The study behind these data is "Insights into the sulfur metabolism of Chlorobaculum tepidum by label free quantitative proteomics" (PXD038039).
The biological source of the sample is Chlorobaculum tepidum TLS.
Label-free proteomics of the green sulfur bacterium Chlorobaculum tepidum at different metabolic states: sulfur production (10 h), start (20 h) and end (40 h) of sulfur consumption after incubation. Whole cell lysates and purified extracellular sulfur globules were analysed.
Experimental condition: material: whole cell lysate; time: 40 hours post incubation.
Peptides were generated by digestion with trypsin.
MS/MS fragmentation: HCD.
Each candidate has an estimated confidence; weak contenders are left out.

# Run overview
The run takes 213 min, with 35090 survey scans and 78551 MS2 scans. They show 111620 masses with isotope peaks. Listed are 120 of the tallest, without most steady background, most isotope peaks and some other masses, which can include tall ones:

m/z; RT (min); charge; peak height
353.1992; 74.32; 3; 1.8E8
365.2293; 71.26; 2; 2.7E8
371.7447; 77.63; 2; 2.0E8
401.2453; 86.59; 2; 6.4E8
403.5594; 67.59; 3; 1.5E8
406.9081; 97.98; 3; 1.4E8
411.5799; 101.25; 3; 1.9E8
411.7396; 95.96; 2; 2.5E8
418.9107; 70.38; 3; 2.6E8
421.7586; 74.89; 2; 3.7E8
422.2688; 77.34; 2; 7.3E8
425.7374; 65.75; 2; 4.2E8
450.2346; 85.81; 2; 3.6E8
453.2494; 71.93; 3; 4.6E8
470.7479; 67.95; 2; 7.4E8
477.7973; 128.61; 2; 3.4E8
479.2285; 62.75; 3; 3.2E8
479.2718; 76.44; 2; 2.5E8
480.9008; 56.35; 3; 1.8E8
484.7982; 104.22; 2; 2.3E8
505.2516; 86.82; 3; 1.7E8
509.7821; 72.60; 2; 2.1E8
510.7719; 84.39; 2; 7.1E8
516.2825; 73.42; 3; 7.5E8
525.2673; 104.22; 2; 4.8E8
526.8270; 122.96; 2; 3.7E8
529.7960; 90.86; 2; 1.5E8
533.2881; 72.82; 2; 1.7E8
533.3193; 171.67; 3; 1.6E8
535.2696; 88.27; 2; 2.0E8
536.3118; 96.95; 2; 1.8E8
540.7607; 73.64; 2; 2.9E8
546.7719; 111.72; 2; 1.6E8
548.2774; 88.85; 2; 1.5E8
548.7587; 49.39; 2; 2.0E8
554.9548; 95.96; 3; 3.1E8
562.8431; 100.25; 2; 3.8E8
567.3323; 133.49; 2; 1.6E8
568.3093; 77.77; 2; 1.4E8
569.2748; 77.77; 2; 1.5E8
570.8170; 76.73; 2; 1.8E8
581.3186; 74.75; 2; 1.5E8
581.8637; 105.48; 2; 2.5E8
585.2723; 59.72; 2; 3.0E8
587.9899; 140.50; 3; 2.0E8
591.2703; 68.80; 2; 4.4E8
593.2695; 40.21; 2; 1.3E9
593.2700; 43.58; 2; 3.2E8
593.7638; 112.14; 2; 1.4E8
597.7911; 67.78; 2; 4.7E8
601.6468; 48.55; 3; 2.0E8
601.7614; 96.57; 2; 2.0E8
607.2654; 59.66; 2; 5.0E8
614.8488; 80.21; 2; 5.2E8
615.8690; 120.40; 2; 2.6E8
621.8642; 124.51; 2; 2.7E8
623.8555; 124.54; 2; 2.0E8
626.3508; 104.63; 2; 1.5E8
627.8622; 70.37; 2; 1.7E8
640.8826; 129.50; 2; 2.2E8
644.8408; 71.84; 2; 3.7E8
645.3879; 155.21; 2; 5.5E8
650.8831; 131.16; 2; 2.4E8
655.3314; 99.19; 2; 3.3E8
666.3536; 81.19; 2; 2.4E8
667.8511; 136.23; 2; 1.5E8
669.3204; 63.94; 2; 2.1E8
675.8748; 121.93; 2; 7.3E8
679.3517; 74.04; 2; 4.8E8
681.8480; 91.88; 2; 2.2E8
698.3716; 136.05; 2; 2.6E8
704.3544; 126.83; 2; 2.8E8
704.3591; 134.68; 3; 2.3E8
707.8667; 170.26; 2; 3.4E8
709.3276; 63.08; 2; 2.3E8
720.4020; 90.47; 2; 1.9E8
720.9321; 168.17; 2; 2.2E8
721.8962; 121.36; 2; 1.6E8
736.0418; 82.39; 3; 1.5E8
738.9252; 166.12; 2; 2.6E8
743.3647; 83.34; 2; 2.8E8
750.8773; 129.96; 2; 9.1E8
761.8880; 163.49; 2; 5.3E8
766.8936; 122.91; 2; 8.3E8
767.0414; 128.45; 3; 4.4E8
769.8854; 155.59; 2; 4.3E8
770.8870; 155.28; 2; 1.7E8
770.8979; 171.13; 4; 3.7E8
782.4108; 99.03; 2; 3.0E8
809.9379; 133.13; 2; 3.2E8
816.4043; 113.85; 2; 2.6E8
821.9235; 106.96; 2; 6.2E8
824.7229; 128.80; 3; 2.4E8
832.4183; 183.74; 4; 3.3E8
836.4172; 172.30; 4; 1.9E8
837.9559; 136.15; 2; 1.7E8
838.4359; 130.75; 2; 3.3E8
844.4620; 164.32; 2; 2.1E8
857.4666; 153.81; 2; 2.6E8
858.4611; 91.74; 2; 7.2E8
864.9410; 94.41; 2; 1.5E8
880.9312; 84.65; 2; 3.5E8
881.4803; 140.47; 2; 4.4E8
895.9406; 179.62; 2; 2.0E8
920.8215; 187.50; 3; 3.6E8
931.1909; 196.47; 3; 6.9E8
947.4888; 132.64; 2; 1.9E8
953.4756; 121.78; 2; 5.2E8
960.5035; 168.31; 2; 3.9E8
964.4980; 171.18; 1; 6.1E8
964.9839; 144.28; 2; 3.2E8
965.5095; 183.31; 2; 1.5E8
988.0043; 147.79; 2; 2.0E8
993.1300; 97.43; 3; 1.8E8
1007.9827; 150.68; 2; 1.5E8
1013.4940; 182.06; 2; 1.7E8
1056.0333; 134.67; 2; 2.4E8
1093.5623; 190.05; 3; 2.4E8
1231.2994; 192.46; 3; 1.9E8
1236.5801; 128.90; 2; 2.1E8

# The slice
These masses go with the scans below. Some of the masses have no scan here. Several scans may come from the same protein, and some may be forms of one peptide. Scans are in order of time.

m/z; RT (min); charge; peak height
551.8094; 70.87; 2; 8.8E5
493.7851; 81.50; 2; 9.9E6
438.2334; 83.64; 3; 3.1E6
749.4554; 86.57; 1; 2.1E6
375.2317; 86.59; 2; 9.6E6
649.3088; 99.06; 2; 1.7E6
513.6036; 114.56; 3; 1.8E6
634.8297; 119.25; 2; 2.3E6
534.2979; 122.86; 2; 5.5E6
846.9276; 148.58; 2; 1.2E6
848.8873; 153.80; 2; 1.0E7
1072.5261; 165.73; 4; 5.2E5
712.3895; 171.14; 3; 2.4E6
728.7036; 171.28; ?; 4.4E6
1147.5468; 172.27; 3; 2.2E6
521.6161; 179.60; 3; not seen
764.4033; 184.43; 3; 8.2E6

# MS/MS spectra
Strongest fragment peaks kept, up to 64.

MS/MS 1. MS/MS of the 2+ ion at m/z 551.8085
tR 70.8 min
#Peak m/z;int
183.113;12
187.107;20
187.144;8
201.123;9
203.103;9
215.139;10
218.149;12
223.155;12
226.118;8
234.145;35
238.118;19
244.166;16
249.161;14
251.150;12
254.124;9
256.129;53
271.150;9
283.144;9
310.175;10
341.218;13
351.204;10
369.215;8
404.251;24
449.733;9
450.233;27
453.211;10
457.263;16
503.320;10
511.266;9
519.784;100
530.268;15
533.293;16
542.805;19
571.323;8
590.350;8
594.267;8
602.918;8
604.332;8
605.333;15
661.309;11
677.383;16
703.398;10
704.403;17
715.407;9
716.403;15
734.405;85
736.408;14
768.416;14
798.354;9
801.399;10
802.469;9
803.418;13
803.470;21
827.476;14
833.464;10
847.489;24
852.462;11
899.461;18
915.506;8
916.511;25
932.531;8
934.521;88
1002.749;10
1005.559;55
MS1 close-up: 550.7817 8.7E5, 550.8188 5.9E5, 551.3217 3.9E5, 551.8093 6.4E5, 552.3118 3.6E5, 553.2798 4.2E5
Interpretation: PASLGSSVGISK
Estimated confidence: very strong, 99%
Protein: D-alanine--D-alanine ligase (ddl, Q8KCR8)
Ions assigned:
183.113,int. SL-H2O
187.107,int. SV
201.123,int. SL
234.145,y2
238.118,b3-H2O
256.129,b3
341.218,a4
351.204,b4-H2O
369.215,b4
404.251,y4
503.320,y5
542.805,precursor-H2O²⁺
590.350,y6
677.383,y7
734.405,y8
847.489,y9
916.511,y10-H2O
934.521,y10
1005.559,y11

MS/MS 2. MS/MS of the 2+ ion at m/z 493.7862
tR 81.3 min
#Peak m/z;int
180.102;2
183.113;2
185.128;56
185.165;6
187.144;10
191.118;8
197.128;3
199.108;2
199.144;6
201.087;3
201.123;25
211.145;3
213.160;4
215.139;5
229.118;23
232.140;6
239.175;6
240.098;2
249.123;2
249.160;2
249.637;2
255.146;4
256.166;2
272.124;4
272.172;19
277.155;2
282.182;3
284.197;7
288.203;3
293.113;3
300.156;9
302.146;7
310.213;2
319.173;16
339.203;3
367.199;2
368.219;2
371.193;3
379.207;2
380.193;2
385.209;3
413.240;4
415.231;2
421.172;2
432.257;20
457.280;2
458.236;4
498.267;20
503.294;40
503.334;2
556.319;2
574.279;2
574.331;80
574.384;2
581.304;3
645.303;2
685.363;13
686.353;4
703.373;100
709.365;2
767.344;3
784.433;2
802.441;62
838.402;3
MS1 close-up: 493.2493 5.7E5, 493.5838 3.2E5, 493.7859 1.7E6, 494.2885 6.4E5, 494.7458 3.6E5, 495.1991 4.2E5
Interpretation: ALVEAAISGR
Estimated confidence: very strong, 99%
Protein: D-alanine--D-alanine ligase (ddl, Q8KCR8)
Ions assigned:
183.113,int. IS-H2O
185.128,b2
185.165,int. LV-CO
201.087,int. EA
201.123,int. IS
213.160,int. LV
229.118,int. VE
232.140,y2
256.166,int. AAI
272.124,int. EAA
284.197,b3
300.156,int. VEA
302.146,y3-NH3
319.173,y3
371.193,int. VEAA
385.209,int. EAAI
413.240,b4
415.231,y4-NH3
432.257,y4
503.294,y5
556.319,y6-H2O
574.331,y6
685.363,y7-H2O
686.353,y7-NH3
703.373,y7
784.433,y8-H2O
802.441,y8

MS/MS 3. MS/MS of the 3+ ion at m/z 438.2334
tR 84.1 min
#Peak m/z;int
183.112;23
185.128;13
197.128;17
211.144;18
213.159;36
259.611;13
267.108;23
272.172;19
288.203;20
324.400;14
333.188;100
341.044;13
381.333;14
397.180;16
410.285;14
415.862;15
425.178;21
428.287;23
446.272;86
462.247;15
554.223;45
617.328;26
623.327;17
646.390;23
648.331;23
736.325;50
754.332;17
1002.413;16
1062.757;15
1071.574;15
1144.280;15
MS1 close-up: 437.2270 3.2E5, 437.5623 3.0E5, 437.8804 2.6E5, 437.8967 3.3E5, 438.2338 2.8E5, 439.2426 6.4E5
Interpretation: SAEHEISIISAR
Estimated confidence: very strong, 99%
Protein: D-alanine--D-alanine ligase (ddl, Q8KCR8)
Ions assigned:
267.108,int. EH
333.188,y3
397.180,a4
425.178,b4
446.272,y4
554.223,b5
646.390,y6
736.325,b7-H2O
754.332,b7

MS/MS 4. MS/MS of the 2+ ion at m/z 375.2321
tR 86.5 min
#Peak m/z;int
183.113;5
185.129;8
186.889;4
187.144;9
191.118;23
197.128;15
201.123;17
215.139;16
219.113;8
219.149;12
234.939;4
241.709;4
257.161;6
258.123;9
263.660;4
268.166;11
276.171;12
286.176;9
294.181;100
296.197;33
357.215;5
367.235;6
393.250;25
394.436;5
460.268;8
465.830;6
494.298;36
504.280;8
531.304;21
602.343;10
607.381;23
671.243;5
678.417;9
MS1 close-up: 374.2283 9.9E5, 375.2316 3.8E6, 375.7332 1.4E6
Interpretation: AALTVFK
Estimated confidence: very strong, 99%
Protein: D-alanine--D-alanine ligase (ddl, Q8KCR8)
Ions assigned:
183.113,int. TV-H2O
185.129,int. AL
187.144,int. LT-CO
197.128,int. LT-H2O
201.123,int. TV
215.139,int. LT
268.166,int. ALT-H2O
276.171,y2-H2O
286.176,int. ALT
294.181,y2
357.215,b4
393.250,y3
494.298,y4
607.381,y5
678.417,y6

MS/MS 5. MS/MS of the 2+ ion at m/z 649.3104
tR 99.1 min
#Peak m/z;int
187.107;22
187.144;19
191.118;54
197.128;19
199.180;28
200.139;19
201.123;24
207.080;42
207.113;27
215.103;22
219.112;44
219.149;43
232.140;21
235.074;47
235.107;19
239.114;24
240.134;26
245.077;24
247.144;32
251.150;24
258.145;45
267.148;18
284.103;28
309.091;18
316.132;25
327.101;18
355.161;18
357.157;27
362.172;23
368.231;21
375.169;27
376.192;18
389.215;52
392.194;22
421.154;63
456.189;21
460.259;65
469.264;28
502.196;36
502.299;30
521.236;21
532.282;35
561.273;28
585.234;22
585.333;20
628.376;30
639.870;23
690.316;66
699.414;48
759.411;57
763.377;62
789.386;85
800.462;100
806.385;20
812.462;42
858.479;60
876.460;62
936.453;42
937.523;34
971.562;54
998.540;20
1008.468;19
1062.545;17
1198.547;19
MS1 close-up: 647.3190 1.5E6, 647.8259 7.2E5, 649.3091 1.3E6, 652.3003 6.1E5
Interpretation: VDFFVENGTNR
Estimated confidence: strong, 90%
Protein: D-alanine--D-alanine ligase (ddl, Q8KCR8)
Ions assigned:
187.107,a2
215.103,b2
362.172,b3
561.273,y5
690.316,y6
789.386,y7
936.453,y8
1198.547,y10
Probable second peptide in the scan: M[Oxidation]SWLNM[Oxidation]LNQK (2+, m/z 648.81): b2 235.074, y3 389.215, b3 421.154, y4 502.299, y6 763.377, y7 876.460, y8 1062.545

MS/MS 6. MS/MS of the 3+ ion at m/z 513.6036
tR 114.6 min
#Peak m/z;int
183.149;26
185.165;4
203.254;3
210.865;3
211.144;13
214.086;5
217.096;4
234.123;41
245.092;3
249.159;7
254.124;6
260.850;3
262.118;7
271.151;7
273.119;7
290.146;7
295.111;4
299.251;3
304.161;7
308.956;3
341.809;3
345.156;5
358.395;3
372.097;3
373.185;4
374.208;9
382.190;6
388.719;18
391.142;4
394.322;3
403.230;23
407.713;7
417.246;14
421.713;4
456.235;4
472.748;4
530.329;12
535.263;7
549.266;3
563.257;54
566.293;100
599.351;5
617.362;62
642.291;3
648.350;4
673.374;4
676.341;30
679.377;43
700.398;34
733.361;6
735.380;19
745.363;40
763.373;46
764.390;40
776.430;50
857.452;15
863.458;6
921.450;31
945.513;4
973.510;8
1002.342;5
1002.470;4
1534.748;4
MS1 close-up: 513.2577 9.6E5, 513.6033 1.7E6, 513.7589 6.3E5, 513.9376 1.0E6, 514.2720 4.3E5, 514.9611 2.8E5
Interpretation: NRYELSPLYIDR
Estimated confidence: very strong, 99%
Protein: D-alanine--D-alanine ligase (ddl, Q8KCR8)
Ions assigned:
183.149,int. PL-CO
211.144,int. PL
254.124,b2-NH3
271.151,b2
273.119,y2-NH3
290.146,y2
373.185,b6-H2O²⁺
374.208,int. PLY
382.190,b6²⁺
388.719,y6²⁺
403.230,y3
421.713,b7-H2O²⁺
535.263,a4
549.266,y4-NH3
563.257,b4
566.293,y4
648.350,a5
676.341,b5
679.377,y5
735.380,a6
745.363,b6-H2O
763.373,b6
776.430,y6
863.458,y7
945.513,a8
973.510,b8

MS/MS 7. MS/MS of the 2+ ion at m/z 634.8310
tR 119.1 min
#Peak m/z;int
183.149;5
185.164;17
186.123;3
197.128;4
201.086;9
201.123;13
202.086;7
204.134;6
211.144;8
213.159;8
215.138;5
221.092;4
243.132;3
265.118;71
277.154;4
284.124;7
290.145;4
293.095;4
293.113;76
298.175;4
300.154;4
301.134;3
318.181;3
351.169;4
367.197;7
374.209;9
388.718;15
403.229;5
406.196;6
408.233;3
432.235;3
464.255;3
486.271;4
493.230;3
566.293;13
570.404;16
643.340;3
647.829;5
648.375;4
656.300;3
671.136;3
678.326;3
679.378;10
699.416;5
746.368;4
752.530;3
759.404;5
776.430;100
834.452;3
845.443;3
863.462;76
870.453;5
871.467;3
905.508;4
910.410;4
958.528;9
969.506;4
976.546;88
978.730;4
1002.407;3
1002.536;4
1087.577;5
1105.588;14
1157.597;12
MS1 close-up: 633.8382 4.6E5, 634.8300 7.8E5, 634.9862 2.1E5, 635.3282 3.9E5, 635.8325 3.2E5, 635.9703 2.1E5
Relative to scan 6, the neutral mass is about 270.14 Da lighter. Recurring here: scan 6's y2, y3, y4, y5, y6, y6²⁺ and y7. Moved by the same mass: scan 6's b4 to 293.113 (b2 here), b5 to 406.196 (b3 here), b6 to 493.230 (b4 here).
Interpretation: YELSPLYIDR
Estimated confidence: very strong, 99%
Protein: D-alanine--D-alanine ligase (ddl, Q8KCR8)
Ions assigned:
183.149,int. PL-CO
201.123,int. LS
211.144,int. PL
215.138,int. EL-CO
243.132,int. EL
265.118,a2
277.154,int. LY
290.145,y2
293.113,b2
298.175,int. LSP
374.209,int. PLY
388.718,y6²⁺
403.229,y3
406.196,b3
432.235,y7²⁺
493.230,b4
566.293,y4
679.378,y5
759.404,y6-NH3
776.430,y6
863.462,y7
958.528,y8-H2O
976.546,y8
1087.577,y9-H2O
1105.588,y9

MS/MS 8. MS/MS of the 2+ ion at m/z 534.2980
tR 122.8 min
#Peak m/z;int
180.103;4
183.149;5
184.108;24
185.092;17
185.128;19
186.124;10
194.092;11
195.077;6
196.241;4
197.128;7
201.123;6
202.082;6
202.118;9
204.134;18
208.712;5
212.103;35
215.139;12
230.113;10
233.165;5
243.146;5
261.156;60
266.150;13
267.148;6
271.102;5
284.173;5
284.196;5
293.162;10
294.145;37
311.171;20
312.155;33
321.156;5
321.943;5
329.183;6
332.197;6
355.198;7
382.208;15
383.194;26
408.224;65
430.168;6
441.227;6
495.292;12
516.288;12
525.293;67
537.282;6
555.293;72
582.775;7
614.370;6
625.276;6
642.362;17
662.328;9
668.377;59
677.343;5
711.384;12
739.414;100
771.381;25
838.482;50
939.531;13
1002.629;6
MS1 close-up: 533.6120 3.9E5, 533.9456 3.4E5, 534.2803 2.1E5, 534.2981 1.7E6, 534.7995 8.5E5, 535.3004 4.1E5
Interpretation: QTVALFFGGK
Estimated confidence: very strong, 99%
Protein: D-alanine--D-alanine ligase (ddl, Q8KCR8)
Ions assigned:
185.128,int. AL
186.124,y2-H2O
201.123,int. TV
202.118,a2
204.134,y2
212.103,b2-H2O
230.113,b2
243.146,y3-H2O
261.156,y3
284.196,int. VAL
311.171,b3-H2O
312.155,b3-NH3
329.183,b3
332.197,int. ALF
382.208,b4-H2O
383.194,b4-NH3
408.224,y4
495.292,b5-H2O
525.293,precursor-H2O²⁺
555.293,y5
642.362,b6-H2O
668.377,y6
739.414,y7
838.482,y8
939.531,y9

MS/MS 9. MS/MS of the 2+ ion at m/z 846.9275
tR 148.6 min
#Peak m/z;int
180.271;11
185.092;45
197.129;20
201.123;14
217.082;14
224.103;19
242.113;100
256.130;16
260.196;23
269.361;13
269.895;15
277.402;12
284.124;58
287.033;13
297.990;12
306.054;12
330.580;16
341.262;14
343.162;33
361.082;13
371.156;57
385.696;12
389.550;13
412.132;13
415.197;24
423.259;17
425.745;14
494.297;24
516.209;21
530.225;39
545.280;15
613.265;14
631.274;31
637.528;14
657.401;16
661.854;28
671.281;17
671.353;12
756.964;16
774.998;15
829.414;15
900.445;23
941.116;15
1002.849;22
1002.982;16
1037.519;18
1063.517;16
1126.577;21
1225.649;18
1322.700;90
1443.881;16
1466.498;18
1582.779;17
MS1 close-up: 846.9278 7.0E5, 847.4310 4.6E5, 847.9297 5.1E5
Interpretation: unassigned

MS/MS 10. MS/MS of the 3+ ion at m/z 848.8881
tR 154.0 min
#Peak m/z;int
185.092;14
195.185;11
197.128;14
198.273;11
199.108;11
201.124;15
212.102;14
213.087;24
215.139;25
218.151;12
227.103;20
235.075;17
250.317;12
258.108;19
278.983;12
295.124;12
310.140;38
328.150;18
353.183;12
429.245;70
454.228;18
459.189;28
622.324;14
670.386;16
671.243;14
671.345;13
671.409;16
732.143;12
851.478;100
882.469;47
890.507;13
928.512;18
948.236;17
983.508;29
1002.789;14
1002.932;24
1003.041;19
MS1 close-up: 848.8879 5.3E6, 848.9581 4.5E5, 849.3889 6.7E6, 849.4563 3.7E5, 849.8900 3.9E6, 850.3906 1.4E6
Interpretation: unidentified

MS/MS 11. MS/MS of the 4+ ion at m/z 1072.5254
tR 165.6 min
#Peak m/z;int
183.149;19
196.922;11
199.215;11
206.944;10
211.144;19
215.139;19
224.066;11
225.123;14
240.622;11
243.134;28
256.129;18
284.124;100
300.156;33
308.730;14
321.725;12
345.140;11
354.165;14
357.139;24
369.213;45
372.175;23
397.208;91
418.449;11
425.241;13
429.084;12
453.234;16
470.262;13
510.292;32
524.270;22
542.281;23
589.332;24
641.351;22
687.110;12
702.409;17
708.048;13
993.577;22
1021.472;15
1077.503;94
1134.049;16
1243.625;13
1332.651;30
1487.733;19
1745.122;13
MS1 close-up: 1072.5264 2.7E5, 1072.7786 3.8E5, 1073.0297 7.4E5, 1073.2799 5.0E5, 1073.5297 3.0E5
Interpretation: EIEVAVLGNSDPLASEPGEIIPGSDFYSYEDKYIKNEAK
Estimated confidence: strong, 90%
Protein: D-alanine--D-alanine ligase (ddl, Q8KCR8)
Ions assigned:
215.139,a2
225.123,b2-H2O
243.134,b2
284.124,int. EPG
300.156,int. EVA
354.165,b3-H2O
357.139,int. PGSD
369.213,int. PLAS
372.175,b3
397.208,int. DPLA
453.234,b4-H2O
510.292,int. PGEII
524.270,b5-H2O
542.281,b5
589.332,y5
641.351,b6
702.409,y6
993.577,y8
1077.503,y18²⁺
1134.049,y19²⁺
1487.733,y12

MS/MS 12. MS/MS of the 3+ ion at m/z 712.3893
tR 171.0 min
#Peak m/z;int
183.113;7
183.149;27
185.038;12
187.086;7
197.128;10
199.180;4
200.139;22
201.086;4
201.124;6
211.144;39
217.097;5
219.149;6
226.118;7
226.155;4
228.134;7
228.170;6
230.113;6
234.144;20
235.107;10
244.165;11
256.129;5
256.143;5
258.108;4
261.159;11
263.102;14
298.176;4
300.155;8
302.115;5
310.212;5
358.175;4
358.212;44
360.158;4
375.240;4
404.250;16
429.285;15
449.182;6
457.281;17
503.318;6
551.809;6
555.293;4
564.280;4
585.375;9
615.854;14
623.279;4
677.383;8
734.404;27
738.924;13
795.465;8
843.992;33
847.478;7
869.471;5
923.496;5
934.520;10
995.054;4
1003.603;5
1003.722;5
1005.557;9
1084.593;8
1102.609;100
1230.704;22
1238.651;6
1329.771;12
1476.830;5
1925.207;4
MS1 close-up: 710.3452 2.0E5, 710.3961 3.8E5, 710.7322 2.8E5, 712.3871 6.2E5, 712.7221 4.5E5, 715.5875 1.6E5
Compared with scan 1, this peptide measures about 1032.54 Da heavier. Recurring here: scan 1's y2, y4, y5, y7, y8, y10 and y11.
Interpretation: FDWPLFVKPASLGSSVGISK
Estimated confidence: very strong, 99%
Protein: D-alanine--D-alanine ligase (ddl, Q8KCR8)
Ions assigned:
183.113,int. SL-H2O
183.149,int. PL-CO
201.124,int. SL
211.144,int. PL
226.155,int. KP
228.170,int. VK
234.144,y2
235.107,a2
256.129,int. PAS
261.159,int. LF
263.102,b2
302.115,int. DW
358.212,int. PLF
375.240,int. FVK
404.250,y4
449.182,b3
457.281,int. PLFV
503.318,y5
551.809,y12²⁺
585.375,int. PLFVK
615.854,y13²⁺
677.383,y7
734.404,y8
738.924,y15²⁺
795.465,y16²⁺
843.992,y17²⁺
934.520,y10
1005.557,y11
1084.593,y12-H2O
1102.609,y12
1230.704,y13
1329.771,y14
1476.830,y15

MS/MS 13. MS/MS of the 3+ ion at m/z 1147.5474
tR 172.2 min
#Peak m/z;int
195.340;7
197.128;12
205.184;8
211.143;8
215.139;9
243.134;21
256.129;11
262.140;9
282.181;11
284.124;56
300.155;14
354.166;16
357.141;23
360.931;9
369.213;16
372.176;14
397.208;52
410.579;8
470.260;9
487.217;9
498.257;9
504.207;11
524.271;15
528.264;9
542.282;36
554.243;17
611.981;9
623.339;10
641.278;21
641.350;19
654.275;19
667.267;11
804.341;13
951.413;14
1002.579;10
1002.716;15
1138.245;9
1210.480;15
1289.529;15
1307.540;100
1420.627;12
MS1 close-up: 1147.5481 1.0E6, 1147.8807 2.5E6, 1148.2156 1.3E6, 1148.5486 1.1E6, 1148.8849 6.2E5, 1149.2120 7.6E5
Against scan 11, this peptide measures about 846.45 Da lighter. Shared peaks include that scan's b2, b3, b5 and b6. Shifted by that mass, divided by the ion's charge: that scan's y12 to 641.278 (y5 here), y18²⁺ to 654.275 (y11²⁺ here).
Interpretation: EIEVAVLGNSDPLASEPGEIIPGSDFYSYEDK
Estimated confidence: strong, 90%
Protein: D-alanine--D-alanine ligase (ddl, Q8KCR8)
Ions assigned:
211.143,int. PL
215.139,a2
243.134,b2
262.140,y2
282.181,int. PLA
284.124,int. EPG
300.155,int. EVA
354.166,b3-H2O
357.141,int. PGSD
369.213,int. PLAS
372.176,b3
397.208,int. DPLA
498.257,int. PLASE
504.207,int. PGSDF
524.271,b5-H2O
542.282,b5
554.243,y4
623.339,b6-H2O
641.278,y5
641.350,b6
654.275,y11²⁺
667.267,int. PGSDFY
804.341,y6
951.413,y7
1210.480,y10
1289.529,y11-H2O
1307.540,y11
1420.627,y12

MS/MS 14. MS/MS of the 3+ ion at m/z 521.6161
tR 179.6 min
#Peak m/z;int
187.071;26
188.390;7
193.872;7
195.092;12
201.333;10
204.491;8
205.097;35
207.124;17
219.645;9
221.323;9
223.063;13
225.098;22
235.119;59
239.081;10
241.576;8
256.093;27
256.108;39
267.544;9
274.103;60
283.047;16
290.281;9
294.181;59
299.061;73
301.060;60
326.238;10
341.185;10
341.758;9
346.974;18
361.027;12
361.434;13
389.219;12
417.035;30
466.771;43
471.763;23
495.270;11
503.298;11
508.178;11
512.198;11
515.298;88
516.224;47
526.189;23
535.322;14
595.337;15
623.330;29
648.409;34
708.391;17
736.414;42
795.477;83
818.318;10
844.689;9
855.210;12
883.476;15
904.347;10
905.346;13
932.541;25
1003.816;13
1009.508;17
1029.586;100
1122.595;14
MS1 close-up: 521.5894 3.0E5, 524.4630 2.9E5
Interpretation: unassigned

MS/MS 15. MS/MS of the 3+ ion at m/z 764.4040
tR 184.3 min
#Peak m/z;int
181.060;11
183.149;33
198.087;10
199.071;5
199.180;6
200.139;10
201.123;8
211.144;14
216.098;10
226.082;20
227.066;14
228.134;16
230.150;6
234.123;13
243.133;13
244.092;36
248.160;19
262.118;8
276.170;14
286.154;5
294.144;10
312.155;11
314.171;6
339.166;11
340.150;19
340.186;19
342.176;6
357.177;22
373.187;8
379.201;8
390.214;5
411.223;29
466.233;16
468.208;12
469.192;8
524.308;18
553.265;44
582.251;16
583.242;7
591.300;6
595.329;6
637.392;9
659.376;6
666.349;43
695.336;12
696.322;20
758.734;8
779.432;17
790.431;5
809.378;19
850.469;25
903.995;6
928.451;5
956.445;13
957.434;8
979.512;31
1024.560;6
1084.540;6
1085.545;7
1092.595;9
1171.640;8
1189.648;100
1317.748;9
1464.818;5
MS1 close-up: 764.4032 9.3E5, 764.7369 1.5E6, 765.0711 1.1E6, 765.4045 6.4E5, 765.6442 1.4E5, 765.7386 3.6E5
Interpretation: QDLENINFKPIEAIISSMTK
Estimated confidence: very strong, 99%
Protein: Signal recognition particle protein (ffh, Q8KD87)
Ions assigned:
183.149,int. PI-CO
200.139,int. NI-CO
201.123,int. IS
211.144,int. PI
216.098,a2
226.082,b2-H2O
227.066,b2-NH3
228.134,int. NI
230.150,y2-H2O
234.123,int. NF-CO
243.133,int. LE
244.092,b2
248.160,y2
262.118,int. NF
276.170,int. FK
314.171,int. IEA
339.166,b3-H2O
340.150,b3-NH3
340.186,int. PIE
342.176,int. NIN
357.177,b3
379.201,y3
390.214,int. NFK
411.223,int. PIEA
466.233,y4
468.208,b4-H2O
469.192,b4-NH3
524.308,int. PIEAI
553.265,y5
582.251,b5-H2O
591.300,b10-H2O²⁺
595.329,y11²⁺
637.392,int. PIEAII
659.376,y12²⁺
666.349,y6
695.336,b6-H2O
696.322,b6-NH3
758.734,precursor-NH3³⁺
779.432,y7
809.378,b7-H2O
850.469,y8
956.445,b8-H2O
957.434,b8-NH3
979.512,y9
1024.560,y18²⁺
1084.540,b9-H2O
1085.545,b9-H2O M+1
1092.595,y10
1171.640,y11-H2O
1189.648,y11
1317.748,y12
1464.818,y13

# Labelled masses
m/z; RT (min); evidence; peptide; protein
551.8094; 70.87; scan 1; PASLGSSVGISK; ddl
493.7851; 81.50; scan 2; ALVEAAISGR; ddl
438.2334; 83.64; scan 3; SAEHEISIISAR; ddl
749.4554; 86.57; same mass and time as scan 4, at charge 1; AALTVFK; ddl
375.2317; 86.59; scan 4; AALTVFK; ddl
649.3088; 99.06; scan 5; VDFFVENGTNR; ddl
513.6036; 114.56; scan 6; NRYELSPLYIDR; ddl
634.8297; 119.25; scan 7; YELSPLYIDR; ddl
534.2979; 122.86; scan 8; QTVALFFGGK; ddl
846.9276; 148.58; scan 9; unknown; -
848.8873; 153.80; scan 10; unknown; -
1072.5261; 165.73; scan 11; EIEVAVLGNSDPLASEPGEIIPGSDFYSYEDKYIKNEAK; ddl
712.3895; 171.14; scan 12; FDWPLFVKPASLGSSVGISK; ddl
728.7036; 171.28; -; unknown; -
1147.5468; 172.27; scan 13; EIEVAVLGNSDPLASEPGEIIPGSDFYSYEDK; ddl
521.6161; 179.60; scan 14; unknown; -
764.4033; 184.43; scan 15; QDLENINFKPIEAIISSMTK; ffh

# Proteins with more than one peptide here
- Scans 1, 2, 3, 4, 5, 6, 7, 8, 11, 12 and 13: 11 peptides of D-alanine--D-alanine ligase (ddl, Q8KCR8). These scans cover residues 4-25, 34-45, 182-201, 222-270, 288-294 and 304-314 of its 364 residues.